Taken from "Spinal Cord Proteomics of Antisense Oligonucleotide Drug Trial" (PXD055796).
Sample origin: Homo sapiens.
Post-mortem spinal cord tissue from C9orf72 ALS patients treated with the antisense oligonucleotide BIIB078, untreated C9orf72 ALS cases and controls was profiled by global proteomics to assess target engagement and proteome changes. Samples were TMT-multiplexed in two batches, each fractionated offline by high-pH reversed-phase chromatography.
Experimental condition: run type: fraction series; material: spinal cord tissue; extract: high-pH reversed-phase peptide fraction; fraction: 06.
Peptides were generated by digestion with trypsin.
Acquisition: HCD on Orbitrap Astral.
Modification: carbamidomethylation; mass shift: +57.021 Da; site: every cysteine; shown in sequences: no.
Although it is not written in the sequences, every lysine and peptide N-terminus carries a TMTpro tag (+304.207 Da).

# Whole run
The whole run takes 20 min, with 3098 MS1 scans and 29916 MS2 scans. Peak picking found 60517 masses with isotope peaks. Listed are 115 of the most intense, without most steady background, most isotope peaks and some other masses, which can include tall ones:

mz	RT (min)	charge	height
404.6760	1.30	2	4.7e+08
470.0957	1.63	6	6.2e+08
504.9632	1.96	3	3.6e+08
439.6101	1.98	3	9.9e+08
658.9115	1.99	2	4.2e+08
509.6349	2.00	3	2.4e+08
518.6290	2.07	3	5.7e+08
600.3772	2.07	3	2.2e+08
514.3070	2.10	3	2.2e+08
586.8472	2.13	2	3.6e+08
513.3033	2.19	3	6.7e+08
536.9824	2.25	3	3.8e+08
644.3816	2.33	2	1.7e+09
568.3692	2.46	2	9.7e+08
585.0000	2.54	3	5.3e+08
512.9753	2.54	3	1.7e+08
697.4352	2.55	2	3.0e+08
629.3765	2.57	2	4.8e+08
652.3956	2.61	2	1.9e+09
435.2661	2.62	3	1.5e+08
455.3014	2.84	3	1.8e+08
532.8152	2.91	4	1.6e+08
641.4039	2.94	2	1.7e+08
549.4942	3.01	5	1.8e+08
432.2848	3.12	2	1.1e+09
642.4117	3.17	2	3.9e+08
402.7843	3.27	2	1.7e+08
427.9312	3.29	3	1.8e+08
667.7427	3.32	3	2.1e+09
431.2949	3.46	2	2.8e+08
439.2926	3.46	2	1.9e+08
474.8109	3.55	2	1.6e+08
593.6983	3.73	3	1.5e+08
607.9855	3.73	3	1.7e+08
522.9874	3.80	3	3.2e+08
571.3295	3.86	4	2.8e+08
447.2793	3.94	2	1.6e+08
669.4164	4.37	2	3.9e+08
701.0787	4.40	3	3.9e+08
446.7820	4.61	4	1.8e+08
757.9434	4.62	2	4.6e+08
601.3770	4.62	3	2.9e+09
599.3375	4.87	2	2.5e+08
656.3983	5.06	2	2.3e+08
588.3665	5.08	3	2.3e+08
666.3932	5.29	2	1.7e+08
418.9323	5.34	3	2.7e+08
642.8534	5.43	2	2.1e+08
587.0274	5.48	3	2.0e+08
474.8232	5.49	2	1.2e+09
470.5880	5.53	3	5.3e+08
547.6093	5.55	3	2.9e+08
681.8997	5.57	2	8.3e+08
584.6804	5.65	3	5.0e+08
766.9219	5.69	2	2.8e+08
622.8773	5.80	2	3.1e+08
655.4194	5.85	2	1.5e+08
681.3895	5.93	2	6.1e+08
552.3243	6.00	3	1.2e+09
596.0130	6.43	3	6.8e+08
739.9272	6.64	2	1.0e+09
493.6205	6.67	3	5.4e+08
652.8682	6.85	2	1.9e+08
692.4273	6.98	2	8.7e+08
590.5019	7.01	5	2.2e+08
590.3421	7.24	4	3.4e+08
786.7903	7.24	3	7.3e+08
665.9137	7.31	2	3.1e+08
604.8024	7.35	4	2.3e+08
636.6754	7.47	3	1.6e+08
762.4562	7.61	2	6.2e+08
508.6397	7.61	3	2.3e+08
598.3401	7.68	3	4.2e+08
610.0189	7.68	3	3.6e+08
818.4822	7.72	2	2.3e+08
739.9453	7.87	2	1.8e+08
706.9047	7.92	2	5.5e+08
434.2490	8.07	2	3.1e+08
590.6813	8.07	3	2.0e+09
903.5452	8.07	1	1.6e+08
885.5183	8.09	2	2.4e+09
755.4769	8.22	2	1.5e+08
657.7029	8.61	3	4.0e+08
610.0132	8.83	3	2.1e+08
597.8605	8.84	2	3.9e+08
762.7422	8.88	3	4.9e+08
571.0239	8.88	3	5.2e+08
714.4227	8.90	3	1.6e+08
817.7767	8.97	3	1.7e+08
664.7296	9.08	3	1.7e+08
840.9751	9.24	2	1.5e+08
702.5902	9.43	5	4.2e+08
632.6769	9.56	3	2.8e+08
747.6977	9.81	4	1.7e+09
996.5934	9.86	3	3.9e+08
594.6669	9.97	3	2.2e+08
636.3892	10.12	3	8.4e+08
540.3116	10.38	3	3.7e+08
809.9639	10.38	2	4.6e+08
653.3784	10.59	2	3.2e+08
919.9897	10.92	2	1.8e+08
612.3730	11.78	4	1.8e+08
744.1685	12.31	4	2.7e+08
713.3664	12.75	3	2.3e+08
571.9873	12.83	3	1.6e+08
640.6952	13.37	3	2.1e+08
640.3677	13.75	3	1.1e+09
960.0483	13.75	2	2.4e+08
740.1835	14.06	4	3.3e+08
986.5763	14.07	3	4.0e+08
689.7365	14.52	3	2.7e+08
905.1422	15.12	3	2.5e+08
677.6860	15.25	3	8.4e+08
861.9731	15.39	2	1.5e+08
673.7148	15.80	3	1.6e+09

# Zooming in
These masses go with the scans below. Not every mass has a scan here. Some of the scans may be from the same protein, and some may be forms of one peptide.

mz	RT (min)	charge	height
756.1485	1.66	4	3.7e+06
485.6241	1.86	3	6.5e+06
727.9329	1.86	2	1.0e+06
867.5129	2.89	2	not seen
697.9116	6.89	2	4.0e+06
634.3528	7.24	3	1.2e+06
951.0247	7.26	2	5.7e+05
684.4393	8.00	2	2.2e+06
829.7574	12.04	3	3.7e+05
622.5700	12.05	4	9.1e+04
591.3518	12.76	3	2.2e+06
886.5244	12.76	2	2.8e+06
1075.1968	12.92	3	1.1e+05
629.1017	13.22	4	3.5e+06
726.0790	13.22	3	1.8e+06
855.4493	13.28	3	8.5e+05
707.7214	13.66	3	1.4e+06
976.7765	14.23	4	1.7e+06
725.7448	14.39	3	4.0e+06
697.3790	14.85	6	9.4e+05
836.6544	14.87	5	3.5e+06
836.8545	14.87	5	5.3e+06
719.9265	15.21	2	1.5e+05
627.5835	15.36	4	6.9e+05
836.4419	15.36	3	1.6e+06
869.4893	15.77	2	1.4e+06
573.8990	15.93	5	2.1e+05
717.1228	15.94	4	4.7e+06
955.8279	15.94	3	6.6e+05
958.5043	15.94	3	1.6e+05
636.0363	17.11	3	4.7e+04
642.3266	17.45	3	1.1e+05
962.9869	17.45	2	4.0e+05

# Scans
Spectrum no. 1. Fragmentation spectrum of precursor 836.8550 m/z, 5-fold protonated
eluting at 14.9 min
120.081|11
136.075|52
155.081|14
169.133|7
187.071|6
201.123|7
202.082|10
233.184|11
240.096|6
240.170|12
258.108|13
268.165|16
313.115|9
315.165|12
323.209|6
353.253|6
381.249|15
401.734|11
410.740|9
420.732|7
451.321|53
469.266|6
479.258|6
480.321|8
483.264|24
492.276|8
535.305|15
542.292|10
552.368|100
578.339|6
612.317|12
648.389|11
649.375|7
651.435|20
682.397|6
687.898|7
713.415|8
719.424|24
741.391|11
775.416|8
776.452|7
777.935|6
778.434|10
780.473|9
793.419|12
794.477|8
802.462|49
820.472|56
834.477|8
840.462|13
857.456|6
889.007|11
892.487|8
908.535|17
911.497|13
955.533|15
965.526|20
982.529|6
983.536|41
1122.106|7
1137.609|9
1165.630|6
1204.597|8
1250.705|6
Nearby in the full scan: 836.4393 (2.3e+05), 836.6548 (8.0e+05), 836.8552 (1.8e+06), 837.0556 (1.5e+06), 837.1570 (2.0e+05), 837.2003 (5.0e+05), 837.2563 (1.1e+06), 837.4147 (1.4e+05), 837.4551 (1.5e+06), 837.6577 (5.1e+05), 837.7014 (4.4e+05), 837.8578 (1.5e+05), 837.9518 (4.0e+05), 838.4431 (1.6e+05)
Peptide candidates:
  TELATYPGIIVSNICPGPVQSNIVENSLAGEVTK via the M+1 peak | 90%
From: Dehydrogenase/reductase SDR family member 7 (DHRS7, Q9Y394)
Peak labels: 451.32 y1, 552.37 y2, 651.44 y3, 780.47 y4, 908.54 y6, 1122.11 y19²⁺, 535.31 b2, 648.39 b3, 719.42 b4, 820.47 b5, 983.54 b6, 1137.61 b8, 1250.71 b9, 410.74 y5-NH3²⁺, 802.46 b5-H2O, 965.53 b6-H2O, 155.08 int(PG), 187.07 int(GE), 201.12 int(SL), 202.08 int(SN), 240.10 int(AGE-H2O), 258.11 int(AGE), 268.17 int(PGI), 315.17 int(SNI), 381.25 int(PGII), 479.26 int(PGPVQ), 480.32 int(PGIIV), 136.08 immonium Y

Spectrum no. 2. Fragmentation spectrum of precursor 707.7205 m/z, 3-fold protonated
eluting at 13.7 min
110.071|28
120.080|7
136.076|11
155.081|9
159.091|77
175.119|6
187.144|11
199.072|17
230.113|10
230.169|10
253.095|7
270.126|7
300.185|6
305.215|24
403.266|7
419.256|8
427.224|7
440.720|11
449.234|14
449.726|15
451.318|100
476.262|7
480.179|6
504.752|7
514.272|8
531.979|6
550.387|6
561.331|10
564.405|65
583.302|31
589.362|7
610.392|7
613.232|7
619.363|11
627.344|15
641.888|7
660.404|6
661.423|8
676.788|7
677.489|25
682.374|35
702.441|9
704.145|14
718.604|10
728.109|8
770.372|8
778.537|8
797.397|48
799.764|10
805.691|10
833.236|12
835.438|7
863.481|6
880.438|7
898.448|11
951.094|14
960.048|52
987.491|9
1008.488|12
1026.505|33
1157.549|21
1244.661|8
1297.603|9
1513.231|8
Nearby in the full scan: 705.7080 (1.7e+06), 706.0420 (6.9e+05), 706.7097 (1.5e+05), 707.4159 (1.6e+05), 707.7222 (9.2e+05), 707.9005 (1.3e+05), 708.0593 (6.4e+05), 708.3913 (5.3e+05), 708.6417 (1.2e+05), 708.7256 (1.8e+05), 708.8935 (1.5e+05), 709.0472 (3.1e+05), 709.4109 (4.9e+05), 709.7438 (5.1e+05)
Peptide candidates:
  YDVDTQMWTILK | 99%
From: Attractin (ATRN, O75882)
Peak labels: 451.32 y1, 564.41 y2, 677.49 y3, 778.54 y4, 583.30 b2, 682.37 b3, 797.40 b4, 898.45 b5, 1026.51 b6, 1157.55 b7, 880.44 b5-H2O, 1008.49 b6-H2O, 230.11 int(TQ), 136.08 immonium Y, 159.09 immonium W, 305.22 cleaved tag

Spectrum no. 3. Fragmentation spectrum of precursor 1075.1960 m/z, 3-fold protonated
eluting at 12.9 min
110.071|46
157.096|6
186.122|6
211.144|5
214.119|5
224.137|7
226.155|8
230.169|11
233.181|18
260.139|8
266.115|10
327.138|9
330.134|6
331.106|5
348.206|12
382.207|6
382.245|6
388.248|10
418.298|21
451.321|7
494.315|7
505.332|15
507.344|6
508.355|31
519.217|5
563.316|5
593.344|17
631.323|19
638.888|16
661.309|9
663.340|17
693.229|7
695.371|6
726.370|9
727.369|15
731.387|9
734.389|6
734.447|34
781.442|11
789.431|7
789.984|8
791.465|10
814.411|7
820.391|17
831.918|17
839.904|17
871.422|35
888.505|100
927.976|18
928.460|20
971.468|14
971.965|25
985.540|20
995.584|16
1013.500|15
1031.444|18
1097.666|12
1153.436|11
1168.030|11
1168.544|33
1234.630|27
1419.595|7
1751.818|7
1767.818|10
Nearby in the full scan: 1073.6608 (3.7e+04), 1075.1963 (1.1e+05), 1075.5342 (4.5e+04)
Peptide candidates:
  LSEFLTTSCCTHLSFMDPGPEGK via the M+1 peak | 90%
From: Phosphorylase b kinase regulatory subunit alpha, skeletal muscle isoform (PHKA1, P46020)
Peak labels: 451.32 y1, 734.45 y4, 791.47 y5, 888.51 y6, 418.30 b1, 505.33 b2, 781.44 b4, 995.58 b6, 871.42 b12²⁺, 971.47 b14²⁺, 1168.03 b17²⁺, 985.54 y7-H2O, 110.07 immonium H, 971.97 b14²⁺ 13C

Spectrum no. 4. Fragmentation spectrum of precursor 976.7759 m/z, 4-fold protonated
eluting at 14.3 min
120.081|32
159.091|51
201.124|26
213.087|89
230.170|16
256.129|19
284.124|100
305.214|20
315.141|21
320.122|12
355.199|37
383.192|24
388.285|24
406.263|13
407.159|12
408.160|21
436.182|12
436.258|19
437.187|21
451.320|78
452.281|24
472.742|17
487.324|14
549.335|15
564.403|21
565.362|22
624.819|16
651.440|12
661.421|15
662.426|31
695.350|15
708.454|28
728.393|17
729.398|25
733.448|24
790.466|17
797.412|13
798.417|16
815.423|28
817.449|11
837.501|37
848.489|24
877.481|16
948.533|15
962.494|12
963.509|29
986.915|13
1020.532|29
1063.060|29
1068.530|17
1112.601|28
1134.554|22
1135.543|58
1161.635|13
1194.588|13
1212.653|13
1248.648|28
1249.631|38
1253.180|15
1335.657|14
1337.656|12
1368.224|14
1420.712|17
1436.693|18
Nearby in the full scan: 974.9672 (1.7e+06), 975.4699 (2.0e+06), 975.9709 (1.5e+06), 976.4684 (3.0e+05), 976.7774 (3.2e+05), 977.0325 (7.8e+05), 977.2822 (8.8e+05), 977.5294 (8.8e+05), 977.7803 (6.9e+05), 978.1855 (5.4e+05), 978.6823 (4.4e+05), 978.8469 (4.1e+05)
Peptide candidates:
  MLLADQGQSWKEEVVTVETWQEGSLK | 99%
From: Glutathione S-transferase P (GSTP1, P09211)
Peak labels: 451.32 y1, 564.40 y2, 651.44 y3, 708.45 y4, 837.50 y5, 436.26 b1, 549.34 b2, 662.43 b3, 733.45 b4, 848.49 b5, 1161.64 b8, 1248.65 b9, 1063.06 b13²⁺, 1112.60 b14²⁺, 1212.65 b16²⁺, 948.53 y6-NH3, 1253.18 b17-H2O²⁺, 1368.22 b19-H2O²⁺, 790.47 int(KEEV), 159.09 immonium W, 305.21 cleaved tag

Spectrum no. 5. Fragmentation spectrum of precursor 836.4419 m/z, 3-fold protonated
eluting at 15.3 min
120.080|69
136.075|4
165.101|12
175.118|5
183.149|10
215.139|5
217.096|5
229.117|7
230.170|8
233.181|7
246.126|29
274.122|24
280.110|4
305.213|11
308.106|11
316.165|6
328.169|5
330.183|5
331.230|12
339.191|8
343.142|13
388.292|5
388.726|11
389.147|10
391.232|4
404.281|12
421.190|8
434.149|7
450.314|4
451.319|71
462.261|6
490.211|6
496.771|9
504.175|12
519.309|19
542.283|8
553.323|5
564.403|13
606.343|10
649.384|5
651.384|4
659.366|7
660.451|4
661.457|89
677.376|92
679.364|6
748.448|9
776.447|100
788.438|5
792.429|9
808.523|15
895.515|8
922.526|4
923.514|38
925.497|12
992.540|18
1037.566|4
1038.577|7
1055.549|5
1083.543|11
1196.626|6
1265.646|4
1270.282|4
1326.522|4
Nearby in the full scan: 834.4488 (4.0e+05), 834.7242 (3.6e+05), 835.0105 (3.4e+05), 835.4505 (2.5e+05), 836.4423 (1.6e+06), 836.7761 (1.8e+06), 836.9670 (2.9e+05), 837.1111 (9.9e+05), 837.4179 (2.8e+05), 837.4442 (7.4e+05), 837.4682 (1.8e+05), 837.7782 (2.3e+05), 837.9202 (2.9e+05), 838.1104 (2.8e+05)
Peptide candidates:
  VDSAVFCLCLDDFPIK | 99%
From: Carnitine O-palmitoyltransferase 2, mitochondrial (CPT2, P23786)
Peak labels: 451.32 y1, 564.40 y2, 661.46 y3, 331.23 y3²⁺, 808.52 y4, 1038.58 y6, 404.28 b1, 519.31 b2, 606.34 b3, 677.38 b4, 776.45 b5, 923.51 b6, 1083.54 b7, 1196.63 b8, 659.37 b4-H2O, 649.38 a4, 748.45 a5, 895.52 a6, 1055.55 a7, 229.12 int(LD), 246.13 int(CL-CO), 274.12 int(CL), 280.11 int(FC-CO), 308.11 int(FC), 389.15 int(CLD), 421.19 int(FCL), 434.15 int(CLC), 504.18 int(CLDD), 120.08 immonium F, 305.21 cleaved tag

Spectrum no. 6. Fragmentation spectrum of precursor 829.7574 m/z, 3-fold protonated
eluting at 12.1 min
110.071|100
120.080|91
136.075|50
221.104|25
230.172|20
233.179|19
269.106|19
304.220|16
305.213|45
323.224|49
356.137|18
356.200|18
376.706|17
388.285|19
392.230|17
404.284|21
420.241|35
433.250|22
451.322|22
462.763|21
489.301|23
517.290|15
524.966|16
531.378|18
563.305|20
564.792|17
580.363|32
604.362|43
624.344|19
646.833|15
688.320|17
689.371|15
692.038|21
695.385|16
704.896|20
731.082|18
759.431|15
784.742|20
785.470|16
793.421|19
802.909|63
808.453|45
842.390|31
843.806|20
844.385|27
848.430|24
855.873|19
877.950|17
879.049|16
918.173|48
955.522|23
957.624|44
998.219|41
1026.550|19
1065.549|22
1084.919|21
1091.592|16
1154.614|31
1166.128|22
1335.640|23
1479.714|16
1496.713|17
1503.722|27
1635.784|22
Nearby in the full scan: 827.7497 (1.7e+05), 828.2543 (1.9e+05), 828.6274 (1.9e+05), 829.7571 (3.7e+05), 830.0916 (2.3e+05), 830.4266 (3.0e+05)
Peptide candidates:
  LADFGFAQHMSPWDEK | 99%
From: Serine/threonine-protein kinase ULK3 (ULK3, Q6PHR2)
Peak labels: 451.32 y1, 580.36 y2, 695.39 y3, 1065.55 y6, 604.36 b3, 808.45 b5, 955.52 b6, 1026.55 b7, 1154.61 b8, 356.14 int(HMS), 110.07 immonium H, 120.08 immonium F, 305.21 cleaved tag

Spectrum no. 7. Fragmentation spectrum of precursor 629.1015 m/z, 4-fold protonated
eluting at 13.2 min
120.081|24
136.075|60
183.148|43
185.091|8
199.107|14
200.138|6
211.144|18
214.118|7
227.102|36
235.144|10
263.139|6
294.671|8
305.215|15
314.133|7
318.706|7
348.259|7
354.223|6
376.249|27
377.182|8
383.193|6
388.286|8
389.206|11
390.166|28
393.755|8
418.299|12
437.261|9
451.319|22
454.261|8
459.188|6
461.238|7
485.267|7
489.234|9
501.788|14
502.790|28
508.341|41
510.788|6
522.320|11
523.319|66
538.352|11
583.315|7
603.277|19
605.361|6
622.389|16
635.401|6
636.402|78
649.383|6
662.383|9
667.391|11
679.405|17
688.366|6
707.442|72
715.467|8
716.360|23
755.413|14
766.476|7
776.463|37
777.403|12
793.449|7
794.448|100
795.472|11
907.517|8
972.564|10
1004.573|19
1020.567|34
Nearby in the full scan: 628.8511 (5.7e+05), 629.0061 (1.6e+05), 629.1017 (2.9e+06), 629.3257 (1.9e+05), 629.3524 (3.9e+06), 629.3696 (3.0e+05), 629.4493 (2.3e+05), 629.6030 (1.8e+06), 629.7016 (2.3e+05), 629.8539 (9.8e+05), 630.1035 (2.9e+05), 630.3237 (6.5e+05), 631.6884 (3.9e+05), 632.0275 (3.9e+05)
Peptide candidates:
  AFLASPEYVNLPIN[Deamidated]GNGK | 80%
From: Glutathione S-transferase P (GSTP1, P09211), if the peptide is right
Peak labels: 451.32 y1, 508.34 y2, 622.39 y3, 679.41 y4, 907.52 y6, 454.26 y6²⁺, 1004.57 y7, 502.79 y7²⁺, 376.25 b1, 523.32 b2, 636.40 b3, 707.44 b4, 1020.57 b7, 605.36 y3-NH3, 662.38 y4-NH3, 777.40 y5-NH3, 389.21 y5-NH3²⁺, 776.46 b5-H2O, 348.26 a1, 183.15 int(LP-CO), 185.09 int(SP), 199.11 int(PE-CO), 211.14 int(LP), 214.12 int(VN), 227.10 int(PE), 235.14 int(YV-CO), 263.14 int(YV), 314.13 int(SPE), 377.18 int(YVN), 383.19 int(PIN[Deamidated]G), 390.17 int(PEY), 489.23 int(PEYV), 603.28 int(PEYVN), 716.36 int(PEYVNL), 120.08 immonium F, 136.08 immonium Y, 305.22 cleaved tag

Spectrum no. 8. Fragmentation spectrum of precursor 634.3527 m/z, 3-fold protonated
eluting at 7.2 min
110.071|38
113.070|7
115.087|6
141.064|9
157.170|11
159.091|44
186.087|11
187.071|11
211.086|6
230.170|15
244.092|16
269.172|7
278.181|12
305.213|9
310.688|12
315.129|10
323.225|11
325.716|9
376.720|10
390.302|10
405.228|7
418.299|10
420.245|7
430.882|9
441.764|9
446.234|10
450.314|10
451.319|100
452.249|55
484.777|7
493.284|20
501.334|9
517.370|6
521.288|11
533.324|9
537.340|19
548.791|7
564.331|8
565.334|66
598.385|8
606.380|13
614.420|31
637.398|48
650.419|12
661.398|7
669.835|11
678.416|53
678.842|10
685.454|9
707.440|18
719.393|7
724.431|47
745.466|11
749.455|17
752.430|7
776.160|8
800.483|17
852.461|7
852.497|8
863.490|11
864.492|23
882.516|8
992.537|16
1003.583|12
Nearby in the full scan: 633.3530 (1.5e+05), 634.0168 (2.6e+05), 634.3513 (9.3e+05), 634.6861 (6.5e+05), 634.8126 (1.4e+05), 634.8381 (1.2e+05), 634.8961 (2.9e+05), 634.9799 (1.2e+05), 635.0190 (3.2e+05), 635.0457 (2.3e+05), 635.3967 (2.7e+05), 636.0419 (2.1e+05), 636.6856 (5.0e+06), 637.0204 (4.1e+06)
Peptide candidates:
  M[Oxidation]LLADQGQSWK | 99%
From: Glutathione S-transferase P (GSTP1, P09211)
Peak labels: 451.32 y1, 637.40 y2, 724.43 y3, 852.50 y4, 452.25 b1, 565.33 b2, 678.42 b3, 749.46 b4, 992.54 b6, 310.69 y2-NH3²⁺, 501.33 b2-CH4SO, 614.42 b3-CH4SO, 685.45 b4-CH4SO, 800.48 b5-CH4SO, 537.34 a2, 650.42 a3, 186.09 int(QG), 187.07 int(AD), 244.09 int(DQ), 315.13 int(ADQ), 159.09 immonium W, 305.21 cleaved tag

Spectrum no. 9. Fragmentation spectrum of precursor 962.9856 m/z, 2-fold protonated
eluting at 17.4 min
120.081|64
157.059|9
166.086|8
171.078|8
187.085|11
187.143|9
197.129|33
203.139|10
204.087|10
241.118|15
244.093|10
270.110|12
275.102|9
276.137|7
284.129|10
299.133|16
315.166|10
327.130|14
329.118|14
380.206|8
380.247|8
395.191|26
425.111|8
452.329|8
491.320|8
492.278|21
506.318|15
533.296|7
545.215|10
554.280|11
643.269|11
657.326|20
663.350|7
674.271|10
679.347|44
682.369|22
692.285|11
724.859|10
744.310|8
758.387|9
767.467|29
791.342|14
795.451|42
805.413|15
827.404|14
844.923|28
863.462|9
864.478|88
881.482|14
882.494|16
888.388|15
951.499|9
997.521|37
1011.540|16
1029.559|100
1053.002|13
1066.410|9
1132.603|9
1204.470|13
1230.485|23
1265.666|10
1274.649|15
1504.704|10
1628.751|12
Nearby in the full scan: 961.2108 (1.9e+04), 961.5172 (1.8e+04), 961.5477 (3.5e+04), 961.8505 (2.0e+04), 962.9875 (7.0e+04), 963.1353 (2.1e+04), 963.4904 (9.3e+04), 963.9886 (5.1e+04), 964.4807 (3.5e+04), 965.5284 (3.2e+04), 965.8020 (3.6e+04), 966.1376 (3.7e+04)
Peptide candidates:
  TEFLSFMNTELAAF | 99%
From: Protein S100-A11 (S100A11, P31949)
Peak labels: 166.09 y1, 682.37 b3, 795.45 b4, 882.49 b5, 1029.56 b6, 1274.65 b8, 1504.70 b10, 864.48 b5-H2O, 1011.54 b6-H2O, 120.08 immonium F

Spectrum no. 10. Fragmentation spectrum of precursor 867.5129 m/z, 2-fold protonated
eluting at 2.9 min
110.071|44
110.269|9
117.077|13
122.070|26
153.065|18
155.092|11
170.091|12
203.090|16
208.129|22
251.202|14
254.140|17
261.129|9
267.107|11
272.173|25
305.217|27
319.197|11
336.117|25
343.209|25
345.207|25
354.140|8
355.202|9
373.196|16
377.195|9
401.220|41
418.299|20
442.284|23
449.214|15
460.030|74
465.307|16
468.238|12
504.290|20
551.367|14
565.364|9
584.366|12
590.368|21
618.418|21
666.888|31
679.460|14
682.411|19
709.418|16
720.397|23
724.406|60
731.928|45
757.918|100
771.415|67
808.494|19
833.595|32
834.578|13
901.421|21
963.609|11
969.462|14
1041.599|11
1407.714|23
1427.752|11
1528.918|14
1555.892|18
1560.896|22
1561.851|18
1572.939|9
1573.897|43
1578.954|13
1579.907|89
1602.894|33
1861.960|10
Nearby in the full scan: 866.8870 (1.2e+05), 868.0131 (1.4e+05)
Peptide candidates:
  PKEPTMVAPR | 99%
From: Inverted formin-2 (INF2, Q27J81)
Peak labels: 272.17 y2, 343.21 y3, 442.28 y4, 771.42 y7, 666.89 y9²⁺, 834.58 b2, 963.61 b3, 731.93 b8²⁺, 305.22 cleaved tag

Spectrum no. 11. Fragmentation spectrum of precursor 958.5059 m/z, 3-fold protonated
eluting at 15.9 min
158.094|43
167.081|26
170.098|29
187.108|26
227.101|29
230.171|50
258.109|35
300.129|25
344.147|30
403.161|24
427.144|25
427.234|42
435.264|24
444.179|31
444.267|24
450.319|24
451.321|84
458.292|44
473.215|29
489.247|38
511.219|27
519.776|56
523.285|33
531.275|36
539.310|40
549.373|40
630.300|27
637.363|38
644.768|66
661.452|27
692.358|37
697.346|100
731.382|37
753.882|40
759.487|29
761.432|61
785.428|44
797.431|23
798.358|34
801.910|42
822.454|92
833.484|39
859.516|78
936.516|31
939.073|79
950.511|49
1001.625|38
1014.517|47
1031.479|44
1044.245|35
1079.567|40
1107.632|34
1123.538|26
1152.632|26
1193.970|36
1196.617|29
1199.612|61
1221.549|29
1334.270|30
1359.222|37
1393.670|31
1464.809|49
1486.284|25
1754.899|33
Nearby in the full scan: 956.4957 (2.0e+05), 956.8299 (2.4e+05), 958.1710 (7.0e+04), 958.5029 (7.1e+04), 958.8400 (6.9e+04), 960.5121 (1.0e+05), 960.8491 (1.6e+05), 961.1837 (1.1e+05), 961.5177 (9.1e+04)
Peptide candidates:
  ETSSLQEQADILYMLYTMK via the M+1 peak | 50%
From: Phosphorylase b kinase regulatory subunit alpha, skeletal muscle isoform (PHKA1, P46020), if the peptide is right
Peak labels: 451.32 y1, 822.45 b5, 950.51 b6, 1079.57 b7, 1393.67 b10

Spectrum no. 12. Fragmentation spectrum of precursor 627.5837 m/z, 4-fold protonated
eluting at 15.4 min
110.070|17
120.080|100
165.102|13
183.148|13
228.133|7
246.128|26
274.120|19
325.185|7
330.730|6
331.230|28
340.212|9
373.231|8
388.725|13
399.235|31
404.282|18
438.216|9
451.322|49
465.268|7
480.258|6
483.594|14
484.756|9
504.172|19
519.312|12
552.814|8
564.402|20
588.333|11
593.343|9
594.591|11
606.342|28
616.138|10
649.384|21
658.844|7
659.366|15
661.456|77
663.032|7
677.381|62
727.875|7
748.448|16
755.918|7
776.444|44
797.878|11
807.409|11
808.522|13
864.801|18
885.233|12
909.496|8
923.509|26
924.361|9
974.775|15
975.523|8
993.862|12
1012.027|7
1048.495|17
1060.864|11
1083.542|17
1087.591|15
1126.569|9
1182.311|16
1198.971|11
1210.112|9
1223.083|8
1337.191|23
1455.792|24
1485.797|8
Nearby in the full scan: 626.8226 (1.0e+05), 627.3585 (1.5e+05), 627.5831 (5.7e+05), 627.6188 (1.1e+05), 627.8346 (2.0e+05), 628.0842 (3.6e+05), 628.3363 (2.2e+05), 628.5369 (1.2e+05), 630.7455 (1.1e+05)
Same neutral mass as scan 5, at another charge and at about the same time. Shared peaks include scan 5's b5, b6, b7, y1, y2, y3, y3²⁺ and y4.
Peptide candidates:
  VDSAVFCLCLDDFPIK | 99%
From: Carnitine O-palmitoyltransferase 2, mitochondrial (CPT2, P23786)
Peak labels: 451.32 y1, 564.40 y2, 661.46 y3, 331.23 y3²⁺, 808.52 y4, 404.28 b1, 519.31 b2, 606.34 b3, 677.38 b4, 776.44 b5, 923.51 b6, 1083.54 b7, 588.33 b3-H2O, 659.37 b4-H2O, 649.38 a4, 748.45 a5, 246.13 int(CL-CO), 274.12 int(CL), 504.17 int(CLDD), 120.08 immonium F

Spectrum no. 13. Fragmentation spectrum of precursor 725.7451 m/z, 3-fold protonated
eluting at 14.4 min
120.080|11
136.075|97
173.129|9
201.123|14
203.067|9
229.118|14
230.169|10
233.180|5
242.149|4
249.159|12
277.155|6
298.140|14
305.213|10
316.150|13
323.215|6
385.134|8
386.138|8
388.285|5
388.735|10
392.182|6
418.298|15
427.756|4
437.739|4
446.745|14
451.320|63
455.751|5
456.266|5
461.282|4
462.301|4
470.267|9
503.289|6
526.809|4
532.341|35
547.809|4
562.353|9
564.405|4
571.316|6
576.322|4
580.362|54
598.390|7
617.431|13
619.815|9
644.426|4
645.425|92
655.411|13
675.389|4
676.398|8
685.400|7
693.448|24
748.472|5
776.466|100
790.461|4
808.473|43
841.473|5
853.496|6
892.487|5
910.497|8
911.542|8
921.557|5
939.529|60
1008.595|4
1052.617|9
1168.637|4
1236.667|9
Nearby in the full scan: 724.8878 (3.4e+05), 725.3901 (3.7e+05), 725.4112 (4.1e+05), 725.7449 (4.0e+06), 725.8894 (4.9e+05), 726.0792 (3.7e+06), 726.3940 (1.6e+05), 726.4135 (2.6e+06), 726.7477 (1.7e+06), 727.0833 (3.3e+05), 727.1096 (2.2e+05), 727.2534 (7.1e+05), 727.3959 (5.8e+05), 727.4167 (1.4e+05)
Peptide candidates:
  LNLMYIDSIDLEK | 99%
From: CTP synthase 2 (CTPS2, Q9NRF8)
Peak labels: 451.32 y1, 580.36 y2, 693.45 y3, 808.47 y4, 921.56 y5, 461.28 y5²⁺, 1008.60 y6, 418.30 b1, 532.34 b2, 645.43 b3, 776.47 b4, 939.53 b5, 1052.62 b6, 562.35 y2-H2O, 790.46 y4-H2O, 1236.67 b8-H2O, 617.43 a3, 748.47 a4, 173.13 int(SI-CO), 201.12 int(SI), 203.07 int(DS), 229.12 int(ID), 249.16 int(YI-CO), 277.16 int(YI), 298.14 int(IDS-H2O), 316.15 int(IDS), 392.18 int(YID), 136.08 immonium Y, 305.21 cleaved tag

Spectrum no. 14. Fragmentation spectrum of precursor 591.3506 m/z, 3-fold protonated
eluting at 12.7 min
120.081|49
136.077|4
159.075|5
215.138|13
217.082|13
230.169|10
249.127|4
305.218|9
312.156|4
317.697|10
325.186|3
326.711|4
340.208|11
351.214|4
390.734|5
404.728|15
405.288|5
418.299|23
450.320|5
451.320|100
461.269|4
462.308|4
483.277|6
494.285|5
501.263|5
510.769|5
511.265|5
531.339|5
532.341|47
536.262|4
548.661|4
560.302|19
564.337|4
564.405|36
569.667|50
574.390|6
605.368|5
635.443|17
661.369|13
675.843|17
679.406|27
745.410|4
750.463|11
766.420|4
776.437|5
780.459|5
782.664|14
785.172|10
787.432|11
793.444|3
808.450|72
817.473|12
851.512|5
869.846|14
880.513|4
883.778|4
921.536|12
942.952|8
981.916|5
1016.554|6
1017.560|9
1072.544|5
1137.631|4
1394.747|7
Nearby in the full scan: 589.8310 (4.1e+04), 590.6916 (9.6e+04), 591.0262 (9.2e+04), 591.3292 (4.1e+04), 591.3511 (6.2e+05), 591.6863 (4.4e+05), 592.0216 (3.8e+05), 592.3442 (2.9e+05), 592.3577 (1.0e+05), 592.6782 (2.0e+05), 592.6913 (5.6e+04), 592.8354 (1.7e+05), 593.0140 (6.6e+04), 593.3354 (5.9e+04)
Peptide candidates:
  LNFELTDALK | 99%
From: Carnitine O-palmitoyltransferase 2, mitochondrial (CPT2, P23786)
Peak labels: 451.32 y1, 564.41 y2, 635.44 y3, 750.46 y4, 851.51 y5, 418.30 b1, 532.34 b2, 679.41 b3, 808.45 b4, 921.54 b5, 780.46 a4, 215.14 int(LT), 217.08 int(TD), 120.08 immonium F

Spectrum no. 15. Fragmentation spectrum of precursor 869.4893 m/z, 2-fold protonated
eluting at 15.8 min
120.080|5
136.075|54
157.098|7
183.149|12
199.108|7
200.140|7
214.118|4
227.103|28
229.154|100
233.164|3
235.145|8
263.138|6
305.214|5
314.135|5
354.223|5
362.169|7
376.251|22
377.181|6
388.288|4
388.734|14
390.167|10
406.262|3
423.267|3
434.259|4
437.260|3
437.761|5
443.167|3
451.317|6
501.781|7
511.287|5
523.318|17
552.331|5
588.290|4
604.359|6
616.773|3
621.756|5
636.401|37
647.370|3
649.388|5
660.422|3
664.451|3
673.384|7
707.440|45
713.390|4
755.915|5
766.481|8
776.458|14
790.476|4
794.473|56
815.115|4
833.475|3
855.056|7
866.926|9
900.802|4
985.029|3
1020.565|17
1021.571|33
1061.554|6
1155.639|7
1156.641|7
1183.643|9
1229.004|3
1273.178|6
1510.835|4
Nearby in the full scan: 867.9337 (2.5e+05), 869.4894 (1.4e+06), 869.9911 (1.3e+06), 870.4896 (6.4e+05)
Peptide candidates:
  AFLASPEYVNLPI | 99%
From: Glutathione S-transferase P (GSTP1, P09211)
Peak labels: 229.15 y2, 376.25 b1, 523.32 b2, 636.40 b3, 707.44 b4, 794.47 b5, 1020.57 b7, 776.46 b5-H2O, 766.48 a5, 199.11 int(PE-CO), 214.12 int(VN), 227.10 int(PE), 235.15 int(YV-CO), 263.14 int(YV), 314.14 int(SPE), 377.18 int(YVN), 390.17 int(PEY), 120.08 immonium F, 136.08 immonium Y, 305.21 cleaved tag

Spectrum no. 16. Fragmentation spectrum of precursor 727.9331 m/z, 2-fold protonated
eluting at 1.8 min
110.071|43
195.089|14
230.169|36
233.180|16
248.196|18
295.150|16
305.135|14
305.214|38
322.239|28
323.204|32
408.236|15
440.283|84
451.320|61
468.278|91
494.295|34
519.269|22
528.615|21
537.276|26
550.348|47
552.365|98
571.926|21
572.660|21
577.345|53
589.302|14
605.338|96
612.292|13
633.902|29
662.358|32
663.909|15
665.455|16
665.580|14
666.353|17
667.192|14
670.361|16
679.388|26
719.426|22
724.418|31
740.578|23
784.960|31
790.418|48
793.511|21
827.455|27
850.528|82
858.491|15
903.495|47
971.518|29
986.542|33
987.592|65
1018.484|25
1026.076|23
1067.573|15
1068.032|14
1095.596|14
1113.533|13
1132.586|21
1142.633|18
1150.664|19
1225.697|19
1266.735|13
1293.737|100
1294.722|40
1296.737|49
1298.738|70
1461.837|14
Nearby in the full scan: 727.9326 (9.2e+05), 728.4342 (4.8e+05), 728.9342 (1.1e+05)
Peptide candidates:
  YHGQLTK | 99%
From: Carnitine O-palmitoyltransferase 2, mitochondrial (CPT2, P23786)
Peak labels: 451.32 y1, 552.37 y2, 665.46 y3, 793.51 y4, 850.53 y5, 987.59 y6, 494.30 y6²⁺, 468.28 b1, 605.34 b2, 662.36 b3, 790.42 b4, 903.50 b5, 986.54 b6-H2O, 440.28 a1, 577.35 a2, 719.43 precursor-NH3²⁺, 195.09 int(HG), 110.07 immonium H, 305.21 cleaved tag

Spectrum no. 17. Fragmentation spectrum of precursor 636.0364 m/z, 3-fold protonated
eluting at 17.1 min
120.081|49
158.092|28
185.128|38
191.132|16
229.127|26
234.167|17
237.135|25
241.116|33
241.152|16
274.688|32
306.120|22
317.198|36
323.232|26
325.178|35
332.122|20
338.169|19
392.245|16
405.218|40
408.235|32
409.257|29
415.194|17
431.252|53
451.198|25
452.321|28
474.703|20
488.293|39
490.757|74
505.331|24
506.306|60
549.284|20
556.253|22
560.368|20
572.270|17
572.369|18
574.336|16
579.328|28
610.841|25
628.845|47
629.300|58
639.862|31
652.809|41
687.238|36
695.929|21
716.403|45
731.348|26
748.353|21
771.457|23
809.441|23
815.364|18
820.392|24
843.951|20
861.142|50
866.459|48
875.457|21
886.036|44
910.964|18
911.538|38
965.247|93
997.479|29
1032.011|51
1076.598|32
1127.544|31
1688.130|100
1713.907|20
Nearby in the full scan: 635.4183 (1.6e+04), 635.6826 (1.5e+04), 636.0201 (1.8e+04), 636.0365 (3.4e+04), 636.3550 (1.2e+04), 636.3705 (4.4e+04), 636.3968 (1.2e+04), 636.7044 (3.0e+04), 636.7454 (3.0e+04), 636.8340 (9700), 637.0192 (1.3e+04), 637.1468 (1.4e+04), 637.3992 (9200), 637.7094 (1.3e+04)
Peptide candidates: not identified

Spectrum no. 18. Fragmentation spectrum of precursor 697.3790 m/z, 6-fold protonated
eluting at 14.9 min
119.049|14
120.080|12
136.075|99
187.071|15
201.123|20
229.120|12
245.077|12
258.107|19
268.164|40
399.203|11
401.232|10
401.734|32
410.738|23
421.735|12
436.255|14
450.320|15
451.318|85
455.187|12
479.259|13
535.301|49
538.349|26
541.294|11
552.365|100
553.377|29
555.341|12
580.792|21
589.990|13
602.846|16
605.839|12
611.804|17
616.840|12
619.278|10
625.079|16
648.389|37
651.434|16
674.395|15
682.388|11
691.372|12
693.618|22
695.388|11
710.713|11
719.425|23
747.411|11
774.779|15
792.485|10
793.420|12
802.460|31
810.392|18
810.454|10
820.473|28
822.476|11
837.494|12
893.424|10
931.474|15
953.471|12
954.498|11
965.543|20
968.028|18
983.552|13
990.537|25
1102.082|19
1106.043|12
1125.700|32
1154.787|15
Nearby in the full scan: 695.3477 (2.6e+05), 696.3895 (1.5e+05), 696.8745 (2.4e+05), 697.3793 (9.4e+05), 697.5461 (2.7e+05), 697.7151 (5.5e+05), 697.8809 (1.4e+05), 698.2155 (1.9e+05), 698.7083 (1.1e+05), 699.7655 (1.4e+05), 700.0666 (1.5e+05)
Peptide candidates:
  TELATYPGIIVSNICPGPVQSNIVENSLAGEVTK | 90%
From: Dehydrogenase/reductase SDR family member 7 (DHRS7, Q9Y394)
Peak labels: 451.32 y1, 552.37 y2, 651.43 y3, 837.49 y5, 535.30 b2, 648.39 b3, 719.43 b4, 820.47 b5, 410.74 y5-NH3²⁺, 602.85 y9-H2O²⁺, 802.46 b5-H2O, 187.07 int(GE), 201.12 int(SL), 229.12 int(VE), 258.11 int(AGE), 268.16 int(PGI), 479.26 int(PGPVQ), 136.08 immonium Y

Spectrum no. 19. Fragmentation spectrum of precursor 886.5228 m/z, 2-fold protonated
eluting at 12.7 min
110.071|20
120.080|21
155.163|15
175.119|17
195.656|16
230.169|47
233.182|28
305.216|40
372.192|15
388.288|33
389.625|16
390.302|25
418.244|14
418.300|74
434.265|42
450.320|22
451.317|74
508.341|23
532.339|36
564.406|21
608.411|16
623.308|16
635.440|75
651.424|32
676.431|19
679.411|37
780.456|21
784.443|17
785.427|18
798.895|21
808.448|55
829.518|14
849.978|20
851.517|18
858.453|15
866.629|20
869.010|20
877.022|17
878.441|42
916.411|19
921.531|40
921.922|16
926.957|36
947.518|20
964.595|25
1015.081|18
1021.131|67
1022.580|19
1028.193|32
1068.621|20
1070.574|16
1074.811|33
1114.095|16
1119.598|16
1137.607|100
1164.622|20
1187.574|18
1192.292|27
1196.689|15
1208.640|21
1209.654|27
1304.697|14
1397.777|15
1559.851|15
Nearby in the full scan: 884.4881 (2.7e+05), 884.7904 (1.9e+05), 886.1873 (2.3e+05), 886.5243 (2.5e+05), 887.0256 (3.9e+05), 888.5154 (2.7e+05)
The same neutral mass as scan 14, in a different charge state and at about the same time. The peaks in common include that scan's b2, b3, b4, b5, y1, y2, y3 and y5.
Peptide candidates:
  LNFELTDALK | 99%
From: Carnitine O-palmitoyltransferase 2, mitochondrial (CPT2, P23786)
Peak labels: 451.32 y1, 564.41 y2, 635.44 y3, 851.52 y5, 964.60 y6, 418.30 b1, 532.34 b2, 679.41 b3, 808.45 b4, 921.53 b5, 1022.58 b6, 1137.61 b7, 1208.64 b8, 1119.60 b7-H2O, 1304.70 b9-NH3, 390.30 a1, 651.42 a3, 780.46 a4, 120.08 immonium F

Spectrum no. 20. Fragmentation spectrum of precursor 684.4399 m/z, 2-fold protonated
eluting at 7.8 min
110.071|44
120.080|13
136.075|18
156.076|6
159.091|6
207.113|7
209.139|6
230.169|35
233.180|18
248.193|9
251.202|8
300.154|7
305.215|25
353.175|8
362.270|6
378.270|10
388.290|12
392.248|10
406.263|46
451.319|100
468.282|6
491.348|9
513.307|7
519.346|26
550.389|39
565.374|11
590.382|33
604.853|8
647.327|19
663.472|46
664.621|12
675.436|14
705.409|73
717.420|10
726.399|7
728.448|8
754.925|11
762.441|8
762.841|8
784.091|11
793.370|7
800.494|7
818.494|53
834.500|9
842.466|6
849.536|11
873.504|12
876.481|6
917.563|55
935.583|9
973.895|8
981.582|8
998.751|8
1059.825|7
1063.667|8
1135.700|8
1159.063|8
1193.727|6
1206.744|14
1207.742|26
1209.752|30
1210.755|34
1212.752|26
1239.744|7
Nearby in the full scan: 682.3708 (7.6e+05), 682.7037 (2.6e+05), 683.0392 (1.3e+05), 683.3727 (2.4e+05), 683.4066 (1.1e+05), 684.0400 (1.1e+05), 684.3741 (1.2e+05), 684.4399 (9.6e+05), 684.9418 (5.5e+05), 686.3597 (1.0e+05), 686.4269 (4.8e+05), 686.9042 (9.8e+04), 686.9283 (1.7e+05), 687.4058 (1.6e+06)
Peptide candidates:
  TLADIVK | 99%
From: Casein kinase II subunit alpha (CSNK2A1, P68400) (or a close relative)
Peak labels: 451.32 y1, 550.39 y2, 663.47 y3, 849.54 y5, 406.26 b1, 519.35 b2, 590.38 b3, 705.41 b4, 818.49 b5, 917.56 b6, 378.27 a1, 491.35 a2, 675.44 precursor-H2O²⁺, 300.15 int(LAD), 305.22 cleaved tag

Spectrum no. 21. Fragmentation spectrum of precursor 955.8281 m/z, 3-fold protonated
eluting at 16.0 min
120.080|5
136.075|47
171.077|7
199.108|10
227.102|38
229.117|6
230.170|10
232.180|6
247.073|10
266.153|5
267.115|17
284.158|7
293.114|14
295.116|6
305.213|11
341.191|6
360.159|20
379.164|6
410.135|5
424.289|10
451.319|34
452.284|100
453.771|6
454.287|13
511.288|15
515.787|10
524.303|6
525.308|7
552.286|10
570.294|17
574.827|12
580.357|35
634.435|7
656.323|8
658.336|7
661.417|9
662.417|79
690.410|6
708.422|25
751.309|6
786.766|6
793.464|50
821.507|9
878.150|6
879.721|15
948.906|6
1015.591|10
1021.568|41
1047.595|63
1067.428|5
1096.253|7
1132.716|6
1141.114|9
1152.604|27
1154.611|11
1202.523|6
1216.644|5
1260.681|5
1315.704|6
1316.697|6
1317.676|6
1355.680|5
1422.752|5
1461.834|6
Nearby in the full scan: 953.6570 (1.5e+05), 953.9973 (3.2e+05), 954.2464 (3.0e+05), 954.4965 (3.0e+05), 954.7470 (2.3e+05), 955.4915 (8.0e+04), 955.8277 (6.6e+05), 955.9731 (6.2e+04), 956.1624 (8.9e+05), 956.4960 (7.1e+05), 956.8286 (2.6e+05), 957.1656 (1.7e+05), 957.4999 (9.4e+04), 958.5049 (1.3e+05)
Peptide candidates:
  FPLMLDMYELCTPELQEK | 99%
From: Ubiquitin carboxyl-terminal hydrolase 14 (USP14, P54578)
Peak labels: 451.32 y1, 580.36 y2, 708.42 y3, 821.51 y4, 1047.60 y6, 524.30 y6²⁺, 574.83 y7²⁺, 452.28 b1, 662.42 b3, 793.46 b4, 1021.57 b6, 1152.60 b7, 690.41 y3-H2O, 515.79 y6-NH3²⁺, 424.29 a1, 634.44 a3, 199.11 int(TP), 227.10 int(PE), 229.12 int(LD), 247.07 int(DM), 293.11 int(YE), 360.16 int(MLD), 410.14 int(DMY), 570.29 int(PLMLD), 120.08 immonium F, 136.08 immonium Y, 305.21 cleaved tag

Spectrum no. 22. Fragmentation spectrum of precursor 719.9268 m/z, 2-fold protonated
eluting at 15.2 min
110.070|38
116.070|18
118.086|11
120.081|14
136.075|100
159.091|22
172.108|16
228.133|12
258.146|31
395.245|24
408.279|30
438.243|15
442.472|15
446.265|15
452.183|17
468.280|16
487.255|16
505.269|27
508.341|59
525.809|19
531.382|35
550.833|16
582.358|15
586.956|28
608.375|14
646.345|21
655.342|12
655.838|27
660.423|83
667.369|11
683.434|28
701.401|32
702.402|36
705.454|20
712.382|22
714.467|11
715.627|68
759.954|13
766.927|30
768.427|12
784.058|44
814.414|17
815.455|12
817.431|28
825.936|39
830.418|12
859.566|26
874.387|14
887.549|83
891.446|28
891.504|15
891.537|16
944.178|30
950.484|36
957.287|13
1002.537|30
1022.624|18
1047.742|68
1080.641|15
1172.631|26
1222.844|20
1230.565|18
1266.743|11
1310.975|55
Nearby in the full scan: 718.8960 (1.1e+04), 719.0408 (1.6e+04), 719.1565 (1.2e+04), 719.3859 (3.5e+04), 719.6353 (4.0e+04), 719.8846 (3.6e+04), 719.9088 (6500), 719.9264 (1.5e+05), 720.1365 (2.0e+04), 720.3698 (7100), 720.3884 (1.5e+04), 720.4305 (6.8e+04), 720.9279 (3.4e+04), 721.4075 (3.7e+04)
Peptide candidates:
  LIELNYLGTV | 45%
From: Dehydrogenase/reductase SDR family member 7 (DHRS7, Q9Y394), if the peptide is right
Peak labels: 118.09 y1, 531.38 b2, 660.42 b3, 887.55 b5, 258.15 y3-H2O, 891.45 y8-NH3, 136.08 immonium Y

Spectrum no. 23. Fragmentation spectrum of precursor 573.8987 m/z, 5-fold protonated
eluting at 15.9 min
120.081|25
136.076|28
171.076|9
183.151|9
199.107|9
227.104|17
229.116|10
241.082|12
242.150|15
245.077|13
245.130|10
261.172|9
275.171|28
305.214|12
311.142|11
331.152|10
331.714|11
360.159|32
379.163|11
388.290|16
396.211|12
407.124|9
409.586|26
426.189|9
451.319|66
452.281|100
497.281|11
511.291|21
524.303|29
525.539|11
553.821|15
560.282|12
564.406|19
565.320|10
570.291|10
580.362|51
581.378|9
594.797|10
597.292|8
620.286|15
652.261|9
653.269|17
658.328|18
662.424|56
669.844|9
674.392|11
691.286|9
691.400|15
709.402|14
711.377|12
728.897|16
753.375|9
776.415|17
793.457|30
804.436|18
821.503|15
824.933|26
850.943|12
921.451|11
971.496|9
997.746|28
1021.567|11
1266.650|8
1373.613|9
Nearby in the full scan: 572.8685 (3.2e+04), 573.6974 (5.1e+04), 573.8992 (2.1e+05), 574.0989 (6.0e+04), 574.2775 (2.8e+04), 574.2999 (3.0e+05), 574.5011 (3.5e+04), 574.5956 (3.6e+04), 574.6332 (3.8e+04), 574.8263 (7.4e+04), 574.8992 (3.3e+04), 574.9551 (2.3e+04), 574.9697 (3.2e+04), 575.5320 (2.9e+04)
The same neutral mass as scan 21, in a different charge state and at about the same time. Recurring here: that scan's b1, b3, b4, b6, y1, y2, y4 and y6²⁺.
Peptide candidates:
  FPLMLDMYELCTPELQEK | 99%
From: Ubiquitin carboxyl-terminal hydrolase 14 (USP14, P54578)
Peak labels: 451.32 y1, 580.36 y2, 821.50 y4, 524.30 y6²⁺, 711.38 y9²⁺, 452.28 b1, 662.42 b3, 793.46 b4, 1021.57 b6, 570.29 precursor-H2O⁵⁺, 360.16 int(MLD), 120.08 immonium F, 136.08 immonium Y, 305.21 cleaved tag

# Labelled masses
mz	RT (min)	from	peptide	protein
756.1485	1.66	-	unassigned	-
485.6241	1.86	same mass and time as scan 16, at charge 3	YHGQLTK	CPT2
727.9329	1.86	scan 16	YHGQLTK	CPT2
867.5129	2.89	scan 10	PKEPTMVAPR	INF2
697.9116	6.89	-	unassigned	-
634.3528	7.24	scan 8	M[Oxidation]LLADQGQSWK	GSTP1
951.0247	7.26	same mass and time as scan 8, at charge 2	M[Oxidation]LLADQGQSWK	GSTP1
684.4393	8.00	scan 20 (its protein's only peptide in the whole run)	TLADIVK	CSNK2A1 (or a close relative) (rests on one peptide)
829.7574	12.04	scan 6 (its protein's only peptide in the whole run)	LADFGFAQHMSPWDEK	ULK3 (rests on one peptide)
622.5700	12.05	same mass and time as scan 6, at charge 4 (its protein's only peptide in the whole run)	LADFGFAQHMSPWDEK	ULK3 (rests on one peptide)
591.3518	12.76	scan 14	LNFELTDALK	CPT2
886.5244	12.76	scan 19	LNFELTDALK	CPT2
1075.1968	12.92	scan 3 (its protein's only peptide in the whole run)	LSEFLTTSCCTHLSFMDPGPEGK via the M+1 peak	PHKA1 (rests on one peptide)
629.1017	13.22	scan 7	AFLASPEYVNLPIN[Deamidated]GNGK (uncertain)	GSTP1, if the peptide is right
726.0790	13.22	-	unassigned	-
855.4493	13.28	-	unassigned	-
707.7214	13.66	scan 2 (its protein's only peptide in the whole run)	YDVDTQMWTILK	ATRN (rests on one peptide)
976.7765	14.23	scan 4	MLLADQGQSWKEEVVTVETWQEGSLK	GSTP1
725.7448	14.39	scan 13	LNLMYIDSIDLEK	CTPS2
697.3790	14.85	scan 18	TELATYPGIIVSNICPGPVQSNIVENSLAGEVTK	DHRS7
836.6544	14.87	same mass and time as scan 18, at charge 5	TELATYPGIIVSNICPGPVQSNIVENSLAGEVTK	DHRS7
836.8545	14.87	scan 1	TELATYPGIIVSNICPGPVQSNIVENSLAGEVTK via the M+1 peak	DHRS7
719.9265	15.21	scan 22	LIELNYLGTV (only a guess)	DHRS7, if the peptide is right
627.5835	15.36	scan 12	VDSAVFCLCLDDFPIK	CPT2
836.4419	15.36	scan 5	VDSAVFCLCLDDFPIK	CPT2
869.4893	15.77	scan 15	AFLASPEYVNLPI	GSTP1
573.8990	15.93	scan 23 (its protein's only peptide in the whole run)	FPLMLDMYELCTPELQEK	USP14 (rests on one peptide)
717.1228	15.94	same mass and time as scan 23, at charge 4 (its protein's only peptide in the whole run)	FPLMLDMYELCTPELQEK	USP14 (rests on one peptide)
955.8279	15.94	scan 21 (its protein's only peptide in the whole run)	FPLMLDMYELCTPELQEK	USP14 (rests on one peptide)
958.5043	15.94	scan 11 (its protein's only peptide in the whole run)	ETSSLQEQADILYMLYTMK via the M+1 peak (uncertain)	PHKA1, if the peptide is right (rests on one peptide)
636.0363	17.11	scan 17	unassigned	-
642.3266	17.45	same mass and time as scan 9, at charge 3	TEFLSFMNTELAAF	S100A11
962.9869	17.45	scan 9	TEFLSFMNTELAAF	S100A11

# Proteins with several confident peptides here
- Scans 4, 8 and 15: 3 peptides of Glutathione S-transferase P (GSTP1, P09211). These scans cover residues 20-45 and 192-204 of its 210 residues. Scan 7 may belong here too.
- Scans 5, 12, 14, 16 and 19: 3 peptides of Carnitine O-palmitoyltransferase 2, mitochondrial (CPT2, P23786). These scans cover residues 318-333, 415-424 and 538-544 of its 658 residues.